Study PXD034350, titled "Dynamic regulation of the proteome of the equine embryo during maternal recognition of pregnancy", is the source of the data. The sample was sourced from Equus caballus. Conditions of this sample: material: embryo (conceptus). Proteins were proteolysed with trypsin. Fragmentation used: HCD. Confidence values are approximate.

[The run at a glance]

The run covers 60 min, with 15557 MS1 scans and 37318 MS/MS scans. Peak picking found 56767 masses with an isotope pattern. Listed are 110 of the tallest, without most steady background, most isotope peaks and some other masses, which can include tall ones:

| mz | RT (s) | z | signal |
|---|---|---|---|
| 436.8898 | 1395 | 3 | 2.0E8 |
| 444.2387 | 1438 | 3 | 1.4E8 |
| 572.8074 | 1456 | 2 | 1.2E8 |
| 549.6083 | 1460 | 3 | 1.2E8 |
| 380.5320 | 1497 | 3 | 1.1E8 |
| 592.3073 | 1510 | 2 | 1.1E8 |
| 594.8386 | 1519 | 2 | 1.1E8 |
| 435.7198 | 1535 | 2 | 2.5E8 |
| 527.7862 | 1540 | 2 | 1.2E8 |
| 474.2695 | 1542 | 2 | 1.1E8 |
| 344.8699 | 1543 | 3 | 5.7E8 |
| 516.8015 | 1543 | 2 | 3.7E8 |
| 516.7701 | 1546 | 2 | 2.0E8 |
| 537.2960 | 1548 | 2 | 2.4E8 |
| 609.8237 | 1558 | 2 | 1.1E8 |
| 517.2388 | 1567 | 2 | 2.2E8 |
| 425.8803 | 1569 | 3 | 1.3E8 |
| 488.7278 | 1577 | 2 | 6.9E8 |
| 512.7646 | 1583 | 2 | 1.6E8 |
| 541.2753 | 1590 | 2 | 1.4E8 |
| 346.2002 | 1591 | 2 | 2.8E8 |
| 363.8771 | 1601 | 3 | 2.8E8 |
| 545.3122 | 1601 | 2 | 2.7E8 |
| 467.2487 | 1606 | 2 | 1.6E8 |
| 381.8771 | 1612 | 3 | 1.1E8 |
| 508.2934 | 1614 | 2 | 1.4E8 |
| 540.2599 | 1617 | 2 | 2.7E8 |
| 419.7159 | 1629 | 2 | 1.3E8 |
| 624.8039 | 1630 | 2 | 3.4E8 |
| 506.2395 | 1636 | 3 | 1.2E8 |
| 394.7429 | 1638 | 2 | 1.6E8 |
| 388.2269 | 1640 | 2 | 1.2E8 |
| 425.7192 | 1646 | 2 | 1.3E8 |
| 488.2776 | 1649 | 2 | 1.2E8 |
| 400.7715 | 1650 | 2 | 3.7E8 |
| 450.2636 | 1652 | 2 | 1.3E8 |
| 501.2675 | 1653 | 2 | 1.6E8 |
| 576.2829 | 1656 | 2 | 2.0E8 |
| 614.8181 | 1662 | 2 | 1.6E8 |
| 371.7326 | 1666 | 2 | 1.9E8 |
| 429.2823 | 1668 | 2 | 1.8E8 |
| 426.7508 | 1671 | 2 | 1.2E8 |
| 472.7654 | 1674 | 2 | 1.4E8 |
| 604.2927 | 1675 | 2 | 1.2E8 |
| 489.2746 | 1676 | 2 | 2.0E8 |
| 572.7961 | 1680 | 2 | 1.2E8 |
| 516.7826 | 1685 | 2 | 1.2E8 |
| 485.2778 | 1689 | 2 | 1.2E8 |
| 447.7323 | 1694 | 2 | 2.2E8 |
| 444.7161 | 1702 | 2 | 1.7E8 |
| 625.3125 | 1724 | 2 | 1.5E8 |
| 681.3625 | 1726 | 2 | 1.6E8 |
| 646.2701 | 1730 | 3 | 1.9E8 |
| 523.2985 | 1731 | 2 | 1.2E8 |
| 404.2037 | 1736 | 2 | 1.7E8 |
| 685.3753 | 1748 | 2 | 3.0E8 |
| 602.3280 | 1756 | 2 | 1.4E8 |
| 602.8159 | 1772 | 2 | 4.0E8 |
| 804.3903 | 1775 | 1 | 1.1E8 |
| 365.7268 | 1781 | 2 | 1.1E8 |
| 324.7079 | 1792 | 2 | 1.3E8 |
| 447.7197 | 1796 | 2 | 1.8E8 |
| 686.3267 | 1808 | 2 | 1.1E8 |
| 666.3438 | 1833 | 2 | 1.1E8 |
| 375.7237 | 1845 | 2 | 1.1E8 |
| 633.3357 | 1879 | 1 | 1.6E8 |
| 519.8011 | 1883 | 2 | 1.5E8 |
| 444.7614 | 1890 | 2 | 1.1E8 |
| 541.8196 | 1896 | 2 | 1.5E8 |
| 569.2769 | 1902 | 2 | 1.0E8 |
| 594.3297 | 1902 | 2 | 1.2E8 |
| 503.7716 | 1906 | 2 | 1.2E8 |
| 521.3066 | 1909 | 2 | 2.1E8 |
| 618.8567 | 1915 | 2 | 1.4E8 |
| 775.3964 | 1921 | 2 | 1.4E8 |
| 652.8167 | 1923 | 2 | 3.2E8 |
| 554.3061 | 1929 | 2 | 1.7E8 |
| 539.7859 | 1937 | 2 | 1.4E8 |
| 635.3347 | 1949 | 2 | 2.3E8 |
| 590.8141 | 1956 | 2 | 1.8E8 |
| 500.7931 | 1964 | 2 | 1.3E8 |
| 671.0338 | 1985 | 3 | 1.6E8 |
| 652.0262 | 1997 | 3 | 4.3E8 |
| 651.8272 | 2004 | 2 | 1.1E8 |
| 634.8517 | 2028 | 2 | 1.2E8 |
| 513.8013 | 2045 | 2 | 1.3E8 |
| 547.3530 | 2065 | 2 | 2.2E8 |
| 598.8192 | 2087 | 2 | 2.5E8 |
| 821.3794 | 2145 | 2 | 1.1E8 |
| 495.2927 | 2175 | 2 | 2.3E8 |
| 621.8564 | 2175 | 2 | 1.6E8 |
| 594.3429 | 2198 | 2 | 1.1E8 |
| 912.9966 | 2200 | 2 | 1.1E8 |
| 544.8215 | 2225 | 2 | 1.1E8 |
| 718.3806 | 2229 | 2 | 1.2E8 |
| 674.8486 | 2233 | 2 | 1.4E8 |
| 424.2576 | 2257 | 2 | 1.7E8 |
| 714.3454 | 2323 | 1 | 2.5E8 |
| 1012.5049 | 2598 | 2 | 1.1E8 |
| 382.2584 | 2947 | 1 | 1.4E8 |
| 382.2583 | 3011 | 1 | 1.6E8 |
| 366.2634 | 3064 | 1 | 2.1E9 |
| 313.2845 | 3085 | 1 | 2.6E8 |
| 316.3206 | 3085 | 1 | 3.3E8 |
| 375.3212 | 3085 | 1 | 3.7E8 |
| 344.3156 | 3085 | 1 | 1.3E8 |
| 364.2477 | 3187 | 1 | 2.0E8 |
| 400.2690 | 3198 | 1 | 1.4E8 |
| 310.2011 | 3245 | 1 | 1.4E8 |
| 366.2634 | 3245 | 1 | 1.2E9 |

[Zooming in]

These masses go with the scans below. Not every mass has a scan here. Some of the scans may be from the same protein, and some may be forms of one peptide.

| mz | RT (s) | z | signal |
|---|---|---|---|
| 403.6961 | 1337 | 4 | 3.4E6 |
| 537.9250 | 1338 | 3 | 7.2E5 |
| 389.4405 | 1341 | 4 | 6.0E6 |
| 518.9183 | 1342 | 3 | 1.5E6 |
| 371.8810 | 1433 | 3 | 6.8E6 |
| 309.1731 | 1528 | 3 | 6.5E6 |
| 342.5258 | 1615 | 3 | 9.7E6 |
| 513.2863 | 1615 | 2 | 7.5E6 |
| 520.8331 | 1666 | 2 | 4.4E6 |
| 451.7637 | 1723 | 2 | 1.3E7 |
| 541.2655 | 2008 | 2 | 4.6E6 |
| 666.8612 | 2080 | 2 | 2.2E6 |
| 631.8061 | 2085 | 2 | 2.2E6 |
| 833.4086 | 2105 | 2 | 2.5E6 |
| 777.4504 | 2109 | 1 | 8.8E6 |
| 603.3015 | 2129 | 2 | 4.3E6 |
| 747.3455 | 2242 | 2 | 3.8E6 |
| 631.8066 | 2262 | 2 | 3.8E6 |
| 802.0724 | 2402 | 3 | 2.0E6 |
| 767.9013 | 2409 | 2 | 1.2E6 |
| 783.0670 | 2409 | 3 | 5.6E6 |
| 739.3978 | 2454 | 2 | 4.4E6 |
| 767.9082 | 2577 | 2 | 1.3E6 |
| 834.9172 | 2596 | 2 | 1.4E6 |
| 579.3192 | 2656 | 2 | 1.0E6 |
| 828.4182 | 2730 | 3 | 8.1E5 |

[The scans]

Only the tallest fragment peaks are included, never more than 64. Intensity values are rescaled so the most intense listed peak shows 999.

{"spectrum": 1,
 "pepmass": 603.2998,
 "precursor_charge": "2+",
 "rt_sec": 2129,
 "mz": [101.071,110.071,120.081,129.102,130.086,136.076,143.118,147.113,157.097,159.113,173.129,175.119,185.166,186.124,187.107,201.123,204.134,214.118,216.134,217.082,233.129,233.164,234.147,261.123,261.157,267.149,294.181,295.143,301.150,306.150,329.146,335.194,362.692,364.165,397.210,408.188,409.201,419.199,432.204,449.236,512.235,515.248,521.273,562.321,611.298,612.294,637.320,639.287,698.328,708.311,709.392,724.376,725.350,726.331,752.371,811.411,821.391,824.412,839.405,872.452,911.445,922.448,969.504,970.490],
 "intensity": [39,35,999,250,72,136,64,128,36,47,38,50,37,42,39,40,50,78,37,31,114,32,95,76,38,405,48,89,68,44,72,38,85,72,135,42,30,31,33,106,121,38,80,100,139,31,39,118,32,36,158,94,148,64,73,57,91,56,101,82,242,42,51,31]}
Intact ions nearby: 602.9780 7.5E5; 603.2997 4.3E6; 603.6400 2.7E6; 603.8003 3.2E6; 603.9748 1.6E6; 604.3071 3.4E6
Annotated peaks: imm(F) at 120.08; y1-H2O at 129.10; y1-NH3 at 130.09; imm(Y) at 136.08; y1 at 147.11; internal-SV-CO at 159.11; internal-VN-CO at 186.12; internal-SV at 187.11; internal-VN at 214.12; y2-H2O at 216.13; y2 at 234.15; a2 at 267.15; b2 at 295.14; internal-SVN at 301.15; y5^2 at 306.15; internal-NVD at 329.15; b3-H2O at 364.17; y3 at 397.21; y4 at 512.24; y5 at 611.30; y6-NH3 at 708.31; y6 at 725.35; y7 at 824.41; y8 at 911.45
Assignment: FFSVNVDYSK
Probability: 90%
From: Cytochrome c oxidase subunit NDUFA4 (NDUFA4, F6ZIP2)

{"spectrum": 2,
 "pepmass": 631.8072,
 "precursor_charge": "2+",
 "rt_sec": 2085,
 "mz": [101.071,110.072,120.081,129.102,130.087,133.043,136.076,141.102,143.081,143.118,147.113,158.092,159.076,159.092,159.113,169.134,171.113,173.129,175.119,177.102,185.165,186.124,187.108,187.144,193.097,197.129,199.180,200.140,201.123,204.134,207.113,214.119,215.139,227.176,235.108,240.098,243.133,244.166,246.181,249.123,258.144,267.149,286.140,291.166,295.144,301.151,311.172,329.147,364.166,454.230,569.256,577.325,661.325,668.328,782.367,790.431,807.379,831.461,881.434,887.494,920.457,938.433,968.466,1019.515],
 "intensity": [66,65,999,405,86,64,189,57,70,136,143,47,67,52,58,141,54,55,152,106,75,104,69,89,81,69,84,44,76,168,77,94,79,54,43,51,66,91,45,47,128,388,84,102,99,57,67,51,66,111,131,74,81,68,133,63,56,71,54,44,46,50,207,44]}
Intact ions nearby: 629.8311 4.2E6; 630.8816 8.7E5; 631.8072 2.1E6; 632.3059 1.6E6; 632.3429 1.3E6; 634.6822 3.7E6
Annotated peaks: nothing assigned
Assignment: not identified

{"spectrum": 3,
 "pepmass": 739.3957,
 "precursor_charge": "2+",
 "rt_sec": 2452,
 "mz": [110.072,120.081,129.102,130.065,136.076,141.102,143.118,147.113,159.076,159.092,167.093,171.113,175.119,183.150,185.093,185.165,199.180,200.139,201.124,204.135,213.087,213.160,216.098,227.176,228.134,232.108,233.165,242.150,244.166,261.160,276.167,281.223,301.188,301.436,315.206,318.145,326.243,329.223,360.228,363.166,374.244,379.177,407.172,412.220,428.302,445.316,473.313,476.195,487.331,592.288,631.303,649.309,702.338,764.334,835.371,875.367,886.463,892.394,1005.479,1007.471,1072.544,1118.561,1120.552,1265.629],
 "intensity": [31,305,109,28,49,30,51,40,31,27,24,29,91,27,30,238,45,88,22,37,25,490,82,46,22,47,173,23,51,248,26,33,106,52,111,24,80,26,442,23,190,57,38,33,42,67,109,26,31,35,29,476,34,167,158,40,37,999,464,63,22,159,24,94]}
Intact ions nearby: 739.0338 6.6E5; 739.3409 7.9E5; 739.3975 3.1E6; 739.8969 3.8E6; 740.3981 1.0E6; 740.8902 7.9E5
Annotated peaks: imm(F) at 120.08; internal-LG-CO at 143.12; internal-LG at 171.11; y1 at 175.12; a2 at 185.17; internal-LL-CO at 199.18; internal-VT at 201.12; b2 at 213.16; internal-LL at 227.18; internal-LF-CO at 233.17; internal-LGA at 242.15; internal-LF at 261.16; y2 at 276.17; b3 at 360.23; internal-LFL at 374.24; a4 at 445.32; b4 at 473.31; internal-LFLL at 487.33; y5 at 592.29; y6-H2O at 631.30; y6 at 649.31; y7 at 764.33; y8 at 835.37; y9-NH3 at 875.37; y9 at 892.39; y10 at 1005.48; y11 at 1118.56; y12 at 1265.63
Assignment: VLFLLGADGGC[Carbamidomethyl]VTR
Probability: 99%
From: NADH-ubiquinone oxidoreductase 75 kDa subunit, mitochondrial (NDUFS1, A0A9L0R454)

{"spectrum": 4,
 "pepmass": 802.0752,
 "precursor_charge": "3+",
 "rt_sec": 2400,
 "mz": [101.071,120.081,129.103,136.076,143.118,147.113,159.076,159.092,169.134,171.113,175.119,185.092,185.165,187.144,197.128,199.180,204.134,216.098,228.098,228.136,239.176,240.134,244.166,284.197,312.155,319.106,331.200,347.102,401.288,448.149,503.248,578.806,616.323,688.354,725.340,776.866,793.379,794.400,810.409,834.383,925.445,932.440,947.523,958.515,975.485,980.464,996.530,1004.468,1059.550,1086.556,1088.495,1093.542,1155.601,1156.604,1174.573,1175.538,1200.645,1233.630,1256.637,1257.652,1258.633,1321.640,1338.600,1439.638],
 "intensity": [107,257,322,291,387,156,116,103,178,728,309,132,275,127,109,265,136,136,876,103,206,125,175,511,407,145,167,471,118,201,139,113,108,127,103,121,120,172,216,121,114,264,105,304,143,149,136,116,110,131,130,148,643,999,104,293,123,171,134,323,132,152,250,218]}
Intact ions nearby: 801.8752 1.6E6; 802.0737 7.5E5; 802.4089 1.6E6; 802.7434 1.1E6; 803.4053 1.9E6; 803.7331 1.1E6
Annotated peaks: y1-H2O at 129.10; imm(Y) at 136.08; a2 at 143.12; y1 at 147.11; b2 at 171.11; y2 at 244.17; b3 at 284.20; internal-PVD at 312.16; y3 at 331.20; y5 at 503.25; y6 at 616.32; y13^2 at 776.87; y7-NH3 at 793.38; y7 at 810.41; y14^2 at 834.38; y8 at 925.45; y16^2 at 932.44; y18^2 at 1004.47; y9 at 1088.50; y10 at 1175.54; y11 at 1338.60; y12 at 1439.64
Assignment: VALIGSPVDLTYSYDH[Carbamidomethyl]LGDSPK
Probability: 70%
Close rivals: none of these (30%)
From: NADH-ubiquinone oxidoreductase 75 kDa subunit, mitochondrial (NDUFS1, A0A9L0R454), if the peptide is right

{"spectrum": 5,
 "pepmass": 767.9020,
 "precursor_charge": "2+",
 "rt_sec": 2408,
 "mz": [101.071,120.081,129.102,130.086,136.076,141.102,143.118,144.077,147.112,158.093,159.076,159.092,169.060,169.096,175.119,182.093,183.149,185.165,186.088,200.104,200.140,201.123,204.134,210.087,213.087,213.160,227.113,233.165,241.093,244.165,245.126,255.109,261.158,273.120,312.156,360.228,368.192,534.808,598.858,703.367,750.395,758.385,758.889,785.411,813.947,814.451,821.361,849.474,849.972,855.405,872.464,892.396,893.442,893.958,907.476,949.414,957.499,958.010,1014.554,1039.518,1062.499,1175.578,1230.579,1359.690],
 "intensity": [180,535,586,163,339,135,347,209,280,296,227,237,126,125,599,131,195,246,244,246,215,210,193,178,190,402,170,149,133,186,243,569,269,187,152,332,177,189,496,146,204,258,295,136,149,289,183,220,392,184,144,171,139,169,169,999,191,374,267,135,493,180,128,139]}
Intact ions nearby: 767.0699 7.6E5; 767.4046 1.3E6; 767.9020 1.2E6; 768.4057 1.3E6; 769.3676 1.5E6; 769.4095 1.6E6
Compared with scan 3, this peptide measures about 57.01 Da heavier. Recurring here: scan 3's b2, b3 and y1. Shifted by that mass: that scan's y7 to 821.36, y8 to 892.40, y9 to 949.41, y10 to 1062.50, y11 to 1175.58.
Annotated peaks: imm(F) at 120.08; y1-NH3 at 158.09; y1 at 175.12; a2 at 185.17; b2 at 213.16; b3 at 360.23; y7 at 821.36; y8 at 892.40; y9 at 949.41; y10 at 1062.50; y11 at 1175.58
Assignment: VLFLLGAD[Carbamidomethyl]GGC[Carbamidomethyl]VTR
Probability: 70%
Close rivals: none of these (30%)
From: NADH-ubiquinone oxidoreductase 75 kDa subunit, mitochondrial (NDUFS1, A0A9L0R454), if the peptide is right

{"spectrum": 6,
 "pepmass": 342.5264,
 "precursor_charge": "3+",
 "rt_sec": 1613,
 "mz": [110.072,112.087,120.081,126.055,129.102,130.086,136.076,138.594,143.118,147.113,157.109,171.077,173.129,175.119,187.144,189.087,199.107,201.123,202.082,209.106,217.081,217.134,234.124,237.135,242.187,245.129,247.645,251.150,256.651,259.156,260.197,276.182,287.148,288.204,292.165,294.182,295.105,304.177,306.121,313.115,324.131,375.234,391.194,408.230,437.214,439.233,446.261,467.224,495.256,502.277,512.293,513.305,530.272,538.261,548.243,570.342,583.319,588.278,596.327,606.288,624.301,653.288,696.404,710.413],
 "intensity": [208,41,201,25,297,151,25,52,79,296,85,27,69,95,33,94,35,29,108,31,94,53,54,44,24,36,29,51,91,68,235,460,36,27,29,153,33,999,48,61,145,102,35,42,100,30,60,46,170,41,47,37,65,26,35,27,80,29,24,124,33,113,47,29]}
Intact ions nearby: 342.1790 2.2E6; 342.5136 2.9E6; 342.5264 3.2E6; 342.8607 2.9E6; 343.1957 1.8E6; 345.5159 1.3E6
Annotated peaks: imm(H) at 110.07; y1-H2O at 129.10; y1-NH3 at 130.09; y1 at 147.11; a2 at 173.13; b2 at 201.12; y2-H2O at 242.19; y2 at 260.20; y5^2 at 292.17; y4 at 446.26; y5 at 583.32; y6 at 696.40
Assignment: LSELHADLK
Probability: 99%
From: LDL receptor related protein associated protein 1 (LRPAP1, F7C9H8)

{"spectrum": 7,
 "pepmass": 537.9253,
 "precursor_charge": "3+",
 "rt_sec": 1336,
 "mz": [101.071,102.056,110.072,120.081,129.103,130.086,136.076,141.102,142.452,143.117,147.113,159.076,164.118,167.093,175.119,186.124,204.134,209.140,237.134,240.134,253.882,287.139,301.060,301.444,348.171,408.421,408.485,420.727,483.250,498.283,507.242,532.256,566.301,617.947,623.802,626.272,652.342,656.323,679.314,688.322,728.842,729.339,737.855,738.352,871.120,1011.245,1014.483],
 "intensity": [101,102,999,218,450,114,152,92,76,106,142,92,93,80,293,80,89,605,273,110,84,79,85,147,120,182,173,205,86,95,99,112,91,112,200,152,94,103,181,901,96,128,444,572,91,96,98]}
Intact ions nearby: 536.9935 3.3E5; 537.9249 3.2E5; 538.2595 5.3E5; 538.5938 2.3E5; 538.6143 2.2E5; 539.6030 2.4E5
Annotated peaks: imm(E) at 102.06; imm(H) at 110.07; imm(F) at 120.08; y1 at 175.12; a2 at 209.14; b2 at 237.13; b3-H2O at 348.17; y6^2 at 420.73; y4 at 498.28; precursor-NH3^3 at 532.26; y10^2 at 623.80; b10^2 at 626.27; y11-H2O^2 at 679.31; y11^2 at 688.32; y12-H2O^2 at 728.84; y12-NH3^2 at 729.34; y12^2 at 737.86; y12^2 13C at 738.35
Assignment: HVESFGDRE[Carbamidomethyl]HVSR
Probability: 50%
Close rivals: HVESFGDREH[Carbamidomethyl]VSR (20%); none of these (30%)
These differ only in where the modification sits.
From: LDL receptor related protein associated protein 1 (LRPAP1, F7C9H8), if the peptide is right

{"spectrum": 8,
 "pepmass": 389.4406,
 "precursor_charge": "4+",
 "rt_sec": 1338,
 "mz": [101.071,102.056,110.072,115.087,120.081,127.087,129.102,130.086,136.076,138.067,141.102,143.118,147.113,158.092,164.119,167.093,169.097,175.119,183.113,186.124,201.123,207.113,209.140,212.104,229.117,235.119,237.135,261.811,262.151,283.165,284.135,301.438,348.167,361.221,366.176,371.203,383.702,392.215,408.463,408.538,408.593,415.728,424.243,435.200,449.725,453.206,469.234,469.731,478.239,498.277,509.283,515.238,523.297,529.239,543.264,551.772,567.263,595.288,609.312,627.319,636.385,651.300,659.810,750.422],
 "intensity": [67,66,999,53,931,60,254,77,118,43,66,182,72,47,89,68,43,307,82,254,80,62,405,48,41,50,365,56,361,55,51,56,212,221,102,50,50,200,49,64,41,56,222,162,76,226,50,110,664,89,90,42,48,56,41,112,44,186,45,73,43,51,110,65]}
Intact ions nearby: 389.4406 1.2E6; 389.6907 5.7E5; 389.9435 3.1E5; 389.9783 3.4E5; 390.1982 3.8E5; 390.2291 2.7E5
Annotated peaks: imm(E) at 102.06; imm(H) at 110.07; imm(F) at 120.08; y1-NH3 at 158.09; y1 at 175.12; internal-VE-CO at 201.12; a2 at 209.14; internal-VE at 229.12; b2 at 237.14; y6^3 at 261.81; y2 at 262.15; b3-H2O at 348.17; y3 at 361.22; b3 at 366.18; y6-NH3^2 at 383.70; y6^2 at 392.22; b4-H2O at 435.20; y7^2 at 449.73; b4 at 453.21; y8-H2O^2 at 469.23; y8-NH3^2 at 469.73; y8^2 at 478.24; y4 at 498.28; b9^2 at 529.24; y9-NH3^2 at 543.26; y9^2 at 551.77; y10^2 at 595.29; y5-H2O at 609.31; y5 at 627.32; y11-NH3^2 at 651.30; y11^2 at 659.81
Assignment: HVESFGDREHVSR
Probability: 99%
From: LDL receptor related protein associated protein 1 (LRPAP1, F7C9H8)

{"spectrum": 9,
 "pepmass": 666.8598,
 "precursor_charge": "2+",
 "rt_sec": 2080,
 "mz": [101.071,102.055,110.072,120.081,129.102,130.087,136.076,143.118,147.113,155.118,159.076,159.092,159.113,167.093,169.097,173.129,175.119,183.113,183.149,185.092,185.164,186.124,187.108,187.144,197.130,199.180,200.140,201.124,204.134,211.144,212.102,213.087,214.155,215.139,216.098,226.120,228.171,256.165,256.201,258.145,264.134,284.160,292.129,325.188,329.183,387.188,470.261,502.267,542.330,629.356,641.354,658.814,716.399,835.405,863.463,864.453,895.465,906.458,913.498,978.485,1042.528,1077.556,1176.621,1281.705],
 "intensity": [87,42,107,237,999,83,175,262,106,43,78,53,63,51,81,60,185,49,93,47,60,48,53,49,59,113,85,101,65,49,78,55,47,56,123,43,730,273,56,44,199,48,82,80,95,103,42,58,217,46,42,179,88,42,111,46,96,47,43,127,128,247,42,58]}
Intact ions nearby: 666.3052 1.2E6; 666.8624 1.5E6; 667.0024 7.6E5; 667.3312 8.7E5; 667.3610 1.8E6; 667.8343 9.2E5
Annotated peaks: imm(F) at 120.08; a1 at 129.10; y1-NH3 at 130.09; y1 at 147.11; internal-SP at 185.09; y2-H2O at 200.14; y2-NH3 at 201.12; internal-PN at 212.10; a2 at 228.17; b2 at 256.17; internal-PNI at 325.19; b4 at 470.26; y5 at 542.33; y6 at 629.36; y7 at 716.40; y8 at 863.46; y9 at 978.49; y10 at 1077.56; y11 at 1176.62
Assignment: [Carbamidomethyl]-VVVDFSSPNIAK
Probability: 85%
Close rivals: none of these (15%)
From: Arginine--tRNA ligase, cytoplasmic (RARS1, A0A9L0SLE7)

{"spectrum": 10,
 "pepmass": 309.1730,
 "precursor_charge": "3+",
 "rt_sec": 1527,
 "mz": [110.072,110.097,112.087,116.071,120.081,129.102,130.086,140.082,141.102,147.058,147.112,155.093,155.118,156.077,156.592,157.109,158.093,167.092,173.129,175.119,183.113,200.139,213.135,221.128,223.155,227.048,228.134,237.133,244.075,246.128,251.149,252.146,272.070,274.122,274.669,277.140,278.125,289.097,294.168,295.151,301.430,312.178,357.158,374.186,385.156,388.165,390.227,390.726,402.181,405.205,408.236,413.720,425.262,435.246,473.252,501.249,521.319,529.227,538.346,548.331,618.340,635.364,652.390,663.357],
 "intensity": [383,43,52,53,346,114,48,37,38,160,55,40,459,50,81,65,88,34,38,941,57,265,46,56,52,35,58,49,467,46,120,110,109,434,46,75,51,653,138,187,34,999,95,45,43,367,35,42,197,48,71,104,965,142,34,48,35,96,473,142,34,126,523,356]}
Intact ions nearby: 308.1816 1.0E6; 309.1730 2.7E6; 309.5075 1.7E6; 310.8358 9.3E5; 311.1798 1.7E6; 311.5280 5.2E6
Annotated peaks: imm(H) at 110.07; imm(R-NH3) at 112.09; y2^2 at 156.59; y1-H2O at 157.11; y1-NH3 at 158.09; y1 at 175.12; internal-NI-CO at 200.14; y3^2 at 213.14; internal-LH-CO at 223.16; internal-NI at 228.13; a2 at 246.13; internal-LH at 251.15; b2 at 274.12; y2-H2O at 294.17; y2-NH3 at 295.15; y2 at 312.18; b3 at 388.17; y3-NH3 at 408.24; y3 at 425.26; a4 at 473.25; b4 at 501.25; y4-NH3 at 521.32; y4 at 538.35; y5-NH3 at 635.36; y5 at 652.39
Assignment: [Carbamyl]-VMNILHR
Probability: 75%
Close rivals: none of these (25%)
From: NADH-ubiquinone oxidoreductase 75 kDa subunit, mitochondrial (NDUFS1, A0A9L0R454), if the peptide is right

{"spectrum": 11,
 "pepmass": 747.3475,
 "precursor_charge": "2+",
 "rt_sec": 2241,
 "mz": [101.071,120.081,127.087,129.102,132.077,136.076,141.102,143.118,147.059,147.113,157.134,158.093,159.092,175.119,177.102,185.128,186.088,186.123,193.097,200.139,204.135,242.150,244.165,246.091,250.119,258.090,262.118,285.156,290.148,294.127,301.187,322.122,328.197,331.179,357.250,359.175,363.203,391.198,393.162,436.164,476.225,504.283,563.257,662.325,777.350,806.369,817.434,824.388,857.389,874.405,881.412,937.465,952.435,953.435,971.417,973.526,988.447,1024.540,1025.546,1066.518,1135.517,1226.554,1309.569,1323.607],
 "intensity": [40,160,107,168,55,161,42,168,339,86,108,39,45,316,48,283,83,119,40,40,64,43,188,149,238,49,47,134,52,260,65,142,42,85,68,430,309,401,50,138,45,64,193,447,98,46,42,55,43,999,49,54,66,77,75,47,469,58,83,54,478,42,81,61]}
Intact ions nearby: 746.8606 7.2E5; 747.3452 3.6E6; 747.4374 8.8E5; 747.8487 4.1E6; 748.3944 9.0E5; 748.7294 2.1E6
Annotated peaks: nothing assigned
Assignment: unassigned

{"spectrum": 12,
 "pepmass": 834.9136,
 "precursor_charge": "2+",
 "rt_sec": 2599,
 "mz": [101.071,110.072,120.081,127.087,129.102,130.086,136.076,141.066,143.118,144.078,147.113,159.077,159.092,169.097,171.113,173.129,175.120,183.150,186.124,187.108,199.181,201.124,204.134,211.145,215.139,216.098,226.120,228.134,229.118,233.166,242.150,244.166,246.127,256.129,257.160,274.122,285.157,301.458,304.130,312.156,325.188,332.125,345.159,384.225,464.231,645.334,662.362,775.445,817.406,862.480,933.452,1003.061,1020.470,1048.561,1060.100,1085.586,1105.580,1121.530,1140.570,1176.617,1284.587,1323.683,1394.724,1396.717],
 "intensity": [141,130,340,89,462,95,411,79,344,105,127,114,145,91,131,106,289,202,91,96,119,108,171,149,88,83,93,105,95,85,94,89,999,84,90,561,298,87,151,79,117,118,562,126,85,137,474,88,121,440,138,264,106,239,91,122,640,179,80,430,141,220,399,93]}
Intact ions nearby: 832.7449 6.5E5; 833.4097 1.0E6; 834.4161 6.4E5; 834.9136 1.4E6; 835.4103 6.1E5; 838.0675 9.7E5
Annotated peaks: imm(Y) at 136.08; a2 at 143.12; imm(W) at 159.09; b2 at 171.11; y1 at 175.12; y7 at 933.45; y8 at 1020.47; y9 at 1121.53; y10 at 1284.59
Assignment: GLLTYTSWED[Carbamidomethyl]ALSR
Probability: 20%
Close rivals: GLLTYTSWE[Carbamidomethyl]DALSR (20%); none of these (60%)
These differ only in where the modification sits.
From: NADH-ubiquinone oxidoreductase 75 kDa subunit, mitochondrial (NDUFS1, A0A9L0R454), if the peptide is right

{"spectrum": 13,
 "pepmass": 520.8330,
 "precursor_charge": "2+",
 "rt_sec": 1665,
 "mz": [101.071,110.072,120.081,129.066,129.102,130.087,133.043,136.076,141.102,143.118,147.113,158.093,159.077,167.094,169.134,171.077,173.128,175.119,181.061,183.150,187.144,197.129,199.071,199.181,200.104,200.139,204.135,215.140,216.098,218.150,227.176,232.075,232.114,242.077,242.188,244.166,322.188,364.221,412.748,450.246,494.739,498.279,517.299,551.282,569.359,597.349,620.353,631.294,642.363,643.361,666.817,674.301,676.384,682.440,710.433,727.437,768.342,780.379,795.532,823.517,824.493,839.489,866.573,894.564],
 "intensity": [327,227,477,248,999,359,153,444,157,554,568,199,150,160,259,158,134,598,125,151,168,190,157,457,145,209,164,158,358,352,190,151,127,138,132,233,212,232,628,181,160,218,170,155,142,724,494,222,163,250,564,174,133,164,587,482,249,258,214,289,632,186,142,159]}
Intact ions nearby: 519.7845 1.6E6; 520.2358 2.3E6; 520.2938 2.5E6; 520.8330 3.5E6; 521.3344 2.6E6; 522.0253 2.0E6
Annotated peaks: y1-H2O at 129.10; y1-NH3 at 130.09; y1 at 147.11; y2-H2O at 200.14; y2 at 218.15; b4 at 498.28; b5 at 597.35; a6 at 682.44; b6 at 710.43; b7 at 823.52
Assignment: RNLNVILAK
Probability: 98%
From: LDL receptor related protein associated protein 1 (LRPAP1, F7C9H8)

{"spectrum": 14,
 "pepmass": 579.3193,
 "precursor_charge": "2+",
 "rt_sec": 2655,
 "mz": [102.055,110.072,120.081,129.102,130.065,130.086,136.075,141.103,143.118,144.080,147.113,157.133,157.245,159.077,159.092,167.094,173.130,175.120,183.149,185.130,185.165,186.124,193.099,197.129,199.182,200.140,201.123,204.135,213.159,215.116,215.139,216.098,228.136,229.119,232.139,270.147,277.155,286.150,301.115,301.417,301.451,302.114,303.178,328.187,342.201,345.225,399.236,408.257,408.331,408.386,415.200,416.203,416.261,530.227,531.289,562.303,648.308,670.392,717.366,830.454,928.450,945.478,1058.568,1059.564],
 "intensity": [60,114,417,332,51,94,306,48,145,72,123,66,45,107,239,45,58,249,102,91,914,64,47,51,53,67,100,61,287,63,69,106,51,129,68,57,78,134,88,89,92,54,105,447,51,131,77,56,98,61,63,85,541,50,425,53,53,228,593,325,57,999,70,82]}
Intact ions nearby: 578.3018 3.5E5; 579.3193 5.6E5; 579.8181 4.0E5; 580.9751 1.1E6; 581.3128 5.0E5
Annotated peaks: nothing assigned
Assignment: no confident match

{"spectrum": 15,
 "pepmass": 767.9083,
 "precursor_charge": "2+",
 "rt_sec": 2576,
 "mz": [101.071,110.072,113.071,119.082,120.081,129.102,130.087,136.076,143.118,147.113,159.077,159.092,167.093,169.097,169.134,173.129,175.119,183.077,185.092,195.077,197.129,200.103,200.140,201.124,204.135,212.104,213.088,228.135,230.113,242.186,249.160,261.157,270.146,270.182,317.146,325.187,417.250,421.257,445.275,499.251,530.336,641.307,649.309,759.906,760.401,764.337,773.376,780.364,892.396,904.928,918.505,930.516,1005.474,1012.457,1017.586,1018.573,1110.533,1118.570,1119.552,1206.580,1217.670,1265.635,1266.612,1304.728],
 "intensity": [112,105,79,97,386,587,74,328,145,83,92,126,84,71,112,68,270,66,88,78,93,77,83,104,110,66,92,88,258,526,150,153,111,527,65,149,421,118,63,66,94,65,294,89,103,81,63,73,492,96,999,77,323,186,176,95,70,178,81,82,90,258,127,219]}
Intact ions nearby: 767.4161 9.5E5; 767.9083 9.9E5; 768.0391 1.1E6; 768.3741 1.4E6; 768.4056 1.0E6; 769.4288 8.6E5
Against scan 3, this peptide measures about 57.03 Da heavier. Shared peaks include scan 3's y1, y6, y7, y9, y10, y11 and y12. Shifted by that mass: scan 3's b2 to 270.18, b3 to 417.25, b4 to 530.34.
Annotated peaks: imm(F) at 120.08; a1 at 129.10; internal-VT-CO at 173.13; y1 at 175.12; internal-VT at 201.12; a2 at 242.19; b2 at 270.18; b3 at 417.25; b4 at 530.34; y6 at 649.31; y7 at 764.34; y9 at 892.40; y10 at 1005.47; y11 at 1118.57; y12 at 1265.64
Assignment: [Carbamidomethyl]-VLFLLGADGGC[Carbamidomethyl]VTR
Probability: 70%
Close rivals: none of these (30%)
From: NADH-ubiquinone oxidoreductase 75 kDa subunit, mitochondrial (NDUFS1, A0A9L0R454), if the peptide is right

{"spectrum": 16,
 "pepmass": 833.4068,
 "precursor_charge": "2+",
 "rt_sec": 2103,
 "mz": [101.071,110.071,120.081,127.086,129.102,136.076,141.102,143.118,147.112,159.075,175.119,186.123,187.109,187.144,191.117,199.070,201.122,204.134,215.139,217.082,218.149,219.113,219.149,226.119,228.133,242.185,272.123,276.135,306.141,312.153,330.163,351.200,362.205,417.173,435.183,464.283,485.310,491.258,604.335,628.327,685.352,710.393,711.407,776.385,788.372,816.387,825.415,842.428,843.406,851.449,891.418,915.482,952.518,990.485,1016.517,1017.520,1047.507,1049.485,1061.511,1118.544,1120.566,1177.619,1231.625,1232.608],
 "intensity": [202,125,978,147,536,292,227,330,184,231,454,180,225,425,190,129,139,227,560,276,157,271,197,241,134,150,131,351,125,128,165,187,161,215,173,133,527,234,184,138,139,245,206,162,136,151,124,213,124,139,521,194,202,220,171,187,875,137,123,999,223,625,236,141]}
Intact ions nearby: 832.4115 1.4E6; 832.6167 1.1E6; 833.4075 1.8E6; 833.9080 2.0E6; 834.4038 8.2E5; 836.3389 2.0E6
Annotated peaks: imm(F) at 120.08; y1 at 175.12; a2 at 191.12; b2 at 219.11; internal-AGV at 228.13; internal-GVD at 272.12; b3 at 306.14; internal-SEI-H2O at 312.15; internal-SEI at 330.16; b4-H2O at 417.17; b4 at 435.18; y5 at 491.26; y6 at 604.34; y7 at 776.39; y8 at 891.42; y9 at 990.49; y10 at 1047.51; y11 at 1118.54; y12 at 1231.63
Assignment: FASEIAGVDD[Carbamidomethyl]LGTTGR
Probability: 70%
Close rivals: none of these (30%)
From: NADH-ubiquinone oxidoreductase 75 kDa subunit, mitochondrial (NDUFS1, A0A9L0R454), if the peptide is right

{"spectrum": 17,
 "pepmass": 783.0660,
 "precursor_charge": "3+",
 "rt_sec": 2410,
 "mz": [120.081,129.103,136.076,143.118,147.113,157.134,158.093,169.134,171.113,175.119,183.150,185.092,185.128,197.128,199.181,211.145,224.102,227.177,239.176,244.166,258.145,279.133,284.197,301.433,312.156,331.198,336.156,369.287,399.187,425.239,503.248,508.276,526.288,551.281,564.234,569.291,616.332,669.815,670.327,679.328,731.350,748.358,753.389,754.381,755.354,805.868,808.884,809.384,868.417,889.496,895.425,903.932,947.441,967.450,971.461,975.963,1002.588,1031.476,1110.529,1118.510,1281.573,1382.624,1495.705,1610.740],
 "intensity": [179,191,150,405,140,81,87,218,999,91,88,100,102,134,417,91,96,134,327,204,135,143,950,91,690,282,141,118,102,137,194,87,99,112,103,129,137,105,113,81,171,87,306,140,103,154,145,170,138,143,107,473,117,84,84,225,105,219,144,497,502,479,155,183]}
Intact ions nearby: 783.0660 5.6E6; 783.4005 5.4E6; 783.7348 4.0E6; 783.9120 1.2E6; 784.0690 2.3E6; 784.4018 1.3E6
Annotated peaks: y1-H2O at 129.10; imm(Y) at 136.08; a2 at 143.12; y1 at 147.11; internal-AL-CO at 157.13; internal-PV-CO at 169.13; b2 at 171.11; internal-SP at 185.09; internal-AL at 185.13; internal-PV at 197.13; internal-LI-CO at 199.18; internal-LI at 227.18; y2 at 244.17; internal-IGS at 258.15; b3 at 284.20; internal-PVD at 312.16; y3 at 331.20; internal-SPVD at 399.19; internal-PVDL at 425.24; y5 at 503.25; internal-PVDLT at 526.29; y6 at 616.33; y13^2 at 748.36; y7 at 753.39; y14^2 at 805.87; y8 at 868.42; y16-NH3^2 at 895.43; y16^2 at 903.93; y17^2 at 947.44; y18-NH3^2 at 967.45; y18^2 at 975.96; y9 at 1031.48; y10 at 1118.51; y11 at 1281.57; y12 at 1382.62; y13 at 1495.71; y14 at 1610.74
Assignment: VALIGSPVDLTYSYDHLGDSPK
Probability: 99%
From: NADH-ubiquinone oxidoreductase 75 kDa subunit, mitochondrial (NDUFS1, A0A9L0R454)

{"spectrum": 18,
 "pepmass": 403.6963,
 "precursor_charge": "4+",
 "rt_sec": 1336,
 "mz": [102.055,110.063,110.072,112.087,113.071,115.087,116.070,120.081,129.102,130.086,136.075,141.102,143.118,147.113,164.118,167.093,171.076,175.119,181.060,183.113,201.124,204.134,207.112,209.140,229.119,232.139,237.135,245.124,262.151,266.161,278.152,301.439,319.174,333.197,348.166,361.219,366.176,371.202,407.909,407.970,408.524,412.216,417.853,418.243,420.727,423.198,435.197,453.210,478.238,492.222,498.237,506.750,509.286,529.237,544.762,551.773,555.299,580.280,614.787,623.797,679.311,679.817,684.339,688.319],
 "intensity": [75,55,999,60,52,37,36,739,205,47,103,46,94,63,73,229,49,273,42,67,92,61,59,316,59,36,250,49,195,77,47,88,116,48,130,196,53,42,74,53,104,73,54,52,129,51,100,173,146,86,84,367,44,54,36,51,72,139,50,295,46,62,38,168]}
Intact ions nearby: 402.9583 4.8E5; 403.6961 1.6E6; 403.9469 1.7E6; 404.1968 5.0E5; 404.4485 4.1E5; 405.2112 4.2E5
Against scan 8, this peptide measures about 57.02 Da heavier. Recurring here: that scan's b2, b3, b4, b9^2, y1, y2 and y3. Moved by the same mass, divided by the ion's charge: that scan's y4 to 555.30, y5 to 684.34, y6^2 to 420.73, y7^2 to 478.24, y8^2 to 506.75.
Annotated peaks: imm(E) at 102.06; imm(H) at 110.07; imm(R-NH3) at 112.09; imm(F) at 120.08; y1 at 175.12; internal-VE-CO at 201.12; a2 at 209.14; internal-VE at 229.12; b2 at 237.14; y2-NH3 at 245.12; y2 at 262.15; y4^2 at 278.15; b3-H2O at 348.17; y3 at 361.22; b3 at 366.18; y6-NH3^2 at 412.22; b10^3 at 417.85; y6^2 at 420.73; internal-EH[Carbamidomethyl]V at 423.20; b4-H2O at 435.20; b4 at 453.21; y7^2 at 478.24; y8-NH3^2 at 498.24; y8^2 at 506.75; b9^2 at 529.24; y4 at 555.30; y9^2 at 580.28; y10-H2O^2 at 614.79; y10^2 at 623.80; y11-H2O^2 at 679.31; y11-NH3^2 at 679.82; y5 at 684.34; y11^2 at 688.32
Assignment: HVESFGDREH[Carbamidomethyl]VSR
Probability: 90%
From: LDL receptor related protein associated protein 1 (LRPAP1, F7C9H8)

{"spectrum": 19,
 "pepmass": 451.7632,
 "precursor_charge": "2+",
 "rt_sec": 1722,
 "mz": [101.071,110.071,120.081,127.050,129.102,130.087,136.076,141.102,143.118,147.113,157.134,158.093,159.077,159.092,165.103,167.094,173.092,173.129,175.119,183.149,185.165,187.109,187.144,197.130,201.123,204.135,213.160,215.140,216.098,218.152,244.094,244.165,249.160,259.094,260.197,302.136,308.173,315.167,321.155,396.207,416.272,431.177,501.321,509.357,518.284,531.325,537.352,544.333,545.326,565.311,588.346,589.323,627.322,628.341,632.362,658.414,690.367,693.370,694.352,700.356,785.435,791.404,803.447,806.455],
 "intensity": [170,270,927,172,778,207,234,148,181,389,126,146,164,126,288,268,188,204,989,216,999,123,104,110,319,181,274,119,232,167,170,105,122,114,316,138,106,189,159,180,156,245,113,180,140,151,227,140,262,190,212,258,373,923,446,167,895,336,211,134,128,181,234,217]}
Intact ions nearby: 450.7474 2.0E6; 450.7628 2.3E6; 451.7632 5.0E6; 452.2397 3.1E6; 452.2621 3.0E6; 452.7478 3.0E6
Annotated peaks: y1-H2O at 129.10; y1-NH3 at 130.09; y1 at 147.11; a2 at 185.17; b2 at 213.16; y2 at 260.20; internal-TAE at 302.14; internal-TAEE at 431.18; y4 at 518.28; y5 at 589.32; y6 at 690.37; y7-H2O at 785.44; y7 at 803.45
Assignment: VLTAEELK
Probability: 99%
From: Arginine--tRNA ligase, cytoplasmic (RARS1, A0A9L0SLE7)

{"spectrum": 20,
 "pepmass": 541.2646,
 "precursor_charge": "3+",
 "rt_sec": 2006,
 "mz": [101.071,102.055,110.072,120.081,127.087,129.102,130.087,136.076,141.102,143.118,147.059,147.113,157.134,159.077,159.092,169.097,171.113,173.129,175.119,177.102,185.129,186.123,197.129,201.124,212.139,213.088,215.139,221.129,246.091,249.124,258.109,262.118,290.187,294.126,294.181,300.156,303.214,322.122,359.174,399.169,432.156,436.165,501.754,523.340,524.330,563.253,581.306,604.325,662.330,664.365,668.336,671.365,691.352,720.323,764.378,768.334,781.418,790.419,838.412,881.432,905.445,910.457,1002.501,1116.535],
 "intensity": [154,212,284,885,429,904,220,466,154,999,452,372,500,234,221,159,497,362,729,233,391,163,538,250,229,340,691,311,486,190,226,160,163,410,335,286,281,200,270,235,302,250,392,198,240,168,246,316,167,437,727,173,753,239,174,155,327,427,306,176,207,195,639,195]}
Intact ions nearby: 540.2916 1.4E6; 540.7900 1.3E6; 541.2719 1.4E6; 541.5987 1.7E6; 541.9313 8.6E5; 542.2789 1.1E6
Annotated peaks: imm(F) at 120.08; a1 at 129.10; y1-NH3 at 130.09; y1 at 147.11; imm(W) at 159.09; y2 at 303.21; b3 at 359.17; y8^2 at 501.75; y4 at 604.33; y5 at 691.35; y6 at 790.42; y7 at 905.45; y8 at 1002.50; y9 at 1116.54
Assignment: [Carbamyl]-LAMFNPDVSWDRK
Probability: 60%
Close rivals: none of these (40%)
From: Cytochrome c oxidase subunit NDUFA4 (NDUFA4, F6ZIP2), if the peptide is right

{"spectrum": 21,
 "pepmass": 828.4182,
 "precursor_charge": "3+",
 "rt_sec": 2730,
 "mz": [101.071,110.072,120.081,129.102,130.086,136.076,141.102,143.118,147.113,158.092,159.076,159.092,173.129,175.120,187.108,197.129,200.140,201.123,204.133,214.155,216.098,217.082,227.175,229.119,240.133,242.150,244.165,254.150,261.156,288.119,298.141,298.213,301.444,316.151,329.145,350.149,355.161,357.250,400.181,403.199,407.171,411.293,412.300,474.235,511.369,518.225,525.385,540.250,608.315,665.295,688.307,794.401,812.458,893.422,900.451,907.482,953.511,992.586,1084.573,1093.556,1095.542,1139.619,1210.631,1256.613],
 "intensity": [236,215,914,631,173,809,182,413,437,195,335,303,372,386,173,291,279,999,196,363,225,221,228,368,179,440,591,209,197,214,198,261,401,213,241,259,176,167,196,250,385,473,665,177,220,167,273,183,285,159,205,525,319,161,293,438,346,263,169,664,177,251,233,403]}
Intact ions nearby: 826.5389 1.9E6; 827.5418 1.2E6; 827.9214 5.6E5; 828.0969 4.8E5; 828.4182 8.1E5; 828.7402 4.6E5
Annotated peaks: nothing assigned
Assignment: unidentified

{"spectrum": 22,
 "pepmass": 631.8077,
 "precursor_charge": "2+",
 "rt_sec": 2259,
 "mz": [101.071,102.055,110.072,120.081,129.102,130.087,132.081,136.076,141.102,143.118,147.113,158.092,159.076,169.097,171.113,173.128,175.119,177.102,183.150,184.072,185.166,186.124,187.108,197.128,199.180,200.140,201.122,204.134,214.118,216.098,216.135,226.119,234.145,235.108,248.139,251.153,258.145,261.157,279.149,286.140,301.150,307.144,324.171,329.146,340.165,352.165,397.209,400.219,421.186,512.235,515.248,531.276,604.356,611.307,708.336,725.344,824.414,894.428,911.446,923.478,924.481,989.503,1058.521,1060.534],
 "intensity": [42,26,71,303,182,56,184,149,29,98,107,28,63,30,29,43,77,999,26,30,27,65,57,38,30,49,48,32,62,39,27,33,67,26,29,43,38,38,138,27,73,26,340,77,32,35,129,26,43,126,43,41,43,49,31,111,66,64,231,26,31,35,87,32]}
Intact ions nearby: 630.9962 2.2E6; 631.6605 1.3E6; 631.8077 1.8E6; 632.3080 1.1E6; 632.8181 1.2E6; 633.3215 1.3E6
Against scan 1, this peptide measures about 57.02 Da heavier. Recurring here: scan 1's y1, y2, y3, y4, y5, y6, y7 and y8. Moved by the same mass: scan 1's b2 to 352.17.
Annotated peaks: imm(F) at 120.08; y1-H2O at 129.10; y1-NH3 at 130.09; imm(Y) at 136.08; y1 at 147.11; internal-SV-H2O at 169.10; a1 at 177.10; internal-VN-CO at 186.12; internal-SV at 187.11; internal-VN at 214.12; y2-H2O at 216.14; y2 at 234.15; internal-FS at 235.11; internal-SVN at 301.15; a2 at 324.17; internal-NVD at 329.15; b2 at 352.17; y3 at 397.21; internal-SVNV at 400.22; b3-H2O at 421.19; y4 at 512.24; y5 at 611.31; y6 at 725.34; y7 at 824.41; y8-NH3 at 894.43; y8 at 911.45; y9 at 1058.52
Assignment: [Carbamidomethyl]-FFSVNVDYSK
Probability: 85%
Close rivals: none of these (15%)
From: Cytochrome c oxidase subunit NDUFA4 (NDUFA4, F6ZIP2)

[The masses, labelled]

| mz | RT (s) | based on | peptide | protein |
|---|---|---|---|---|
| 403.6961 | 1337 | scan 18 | HVESFGDREH[Carbamidomethyl]VSR | LRPAP1 |
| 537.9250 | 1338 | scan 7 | HVESFGDRE[Carbamidomethyl]HVSR (only a guess) | LRPAP1, if the peptide is right |
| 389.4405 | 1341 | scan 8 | HVESFGDREHVSR | LRPAP1 |
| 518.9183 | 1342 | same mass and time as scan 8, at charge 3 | HVESFGDREHVSR | LRPAP1 |
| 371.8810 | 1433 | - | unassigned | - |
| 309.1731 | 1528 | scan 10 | [Carbamyl]-VMNILHR (uncertain) | NDUFS1, if the peptide is right |
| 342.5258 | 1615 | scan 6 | LSELHADLK | LRPAP1 |
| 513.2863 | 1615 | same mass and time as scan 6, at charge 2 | LSELHADLK | LRPAP1 |
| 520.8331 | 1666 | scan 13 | RNLNVILAK | LRPAP1 |
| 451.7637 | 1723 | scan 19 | VLTAEELK | RARS1 |
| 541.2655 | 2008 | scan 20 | [Carbamyl]-LAMFNPDVSWDRK (uncertain) | NDUFA4, if the peptide is right |
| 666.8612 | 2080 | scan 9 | [Carbamidomethyl]-VVVDFSSPNIAK | RARS1 |
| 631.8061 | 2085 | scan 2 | unassigned | - |
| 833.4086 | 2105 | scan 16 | FASEIAGVDD[Carbamidomethyl]LGTTGR (uncertain) | NDUFS1, if the peptide is right |
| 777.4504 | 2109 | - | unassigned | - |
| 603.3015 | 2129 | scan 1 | FFSVNVDYSK | NDUFA4 |
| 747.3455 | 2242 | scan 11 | unassigned | - |
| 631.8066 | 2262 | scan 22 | [Carbamidomethyl]-FFSVNVDYSK | NDUFA4 |
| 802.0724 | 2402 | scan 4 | VALIGSPVDLTYSYDH[Carbamidomethyl]LGDSPK (uncertain) | NDUFS1, if the peptide is right |
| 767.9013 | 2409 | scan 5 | VLFLLGAD[Carbamidomethyl]GGC[Carbamidomethyl]VTR (uncertain) | NDUFS1, if the peptide is right |
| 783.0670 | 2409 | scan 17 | VALIGSPVDLTYSYDHLGDSPK | NDUFS1 |
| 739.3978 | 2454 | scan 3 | VLFLLGADGGC[Carbamidomethyl]VTR | NDUFS1 |
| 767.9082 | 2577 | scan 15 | [Carbamidomethyl]-VLFLLGADGGC[Carbamidomethyl]VTR (uncertain) | NDUFS1, if the peptide is right |
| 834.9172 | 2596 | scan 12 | GLLTYTSWED[Carbamidomethyl]ALSR (only a guess) | NDUFS1, if the peptide is right |
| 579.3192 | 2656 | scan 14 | unassigned | - |
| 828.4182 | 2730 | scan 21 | unassigned | - |

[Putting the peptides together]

- Scans 3 and 17: 2 peptides of NADH-ubiquinone oxidoreductase 75 kDa subunit, mitochondrial (NDUFS1, A0A9L0R454). These scans cover residues 517-538 and 632-645 of its 815 residues. Scans 4, 5, 10, 12, 15 and 16 may belong here too.
- Scans 6, 8, 13 and 18: 3 peptides of LDL receptor related protein associated protein 1 (LRPAP1, F7C9H8). These scans cover residues 80-88, 117-125 and 312-324 of its 362 residues. Scan 7 may belong here too.
- Scans 9 and 19: 2 peptides of Arginine--tRNA ligase, cytoplasmic (RARS1, A0A9L0SLE7). These scans cover residues 200-211 and 491-498 of its 666 residues.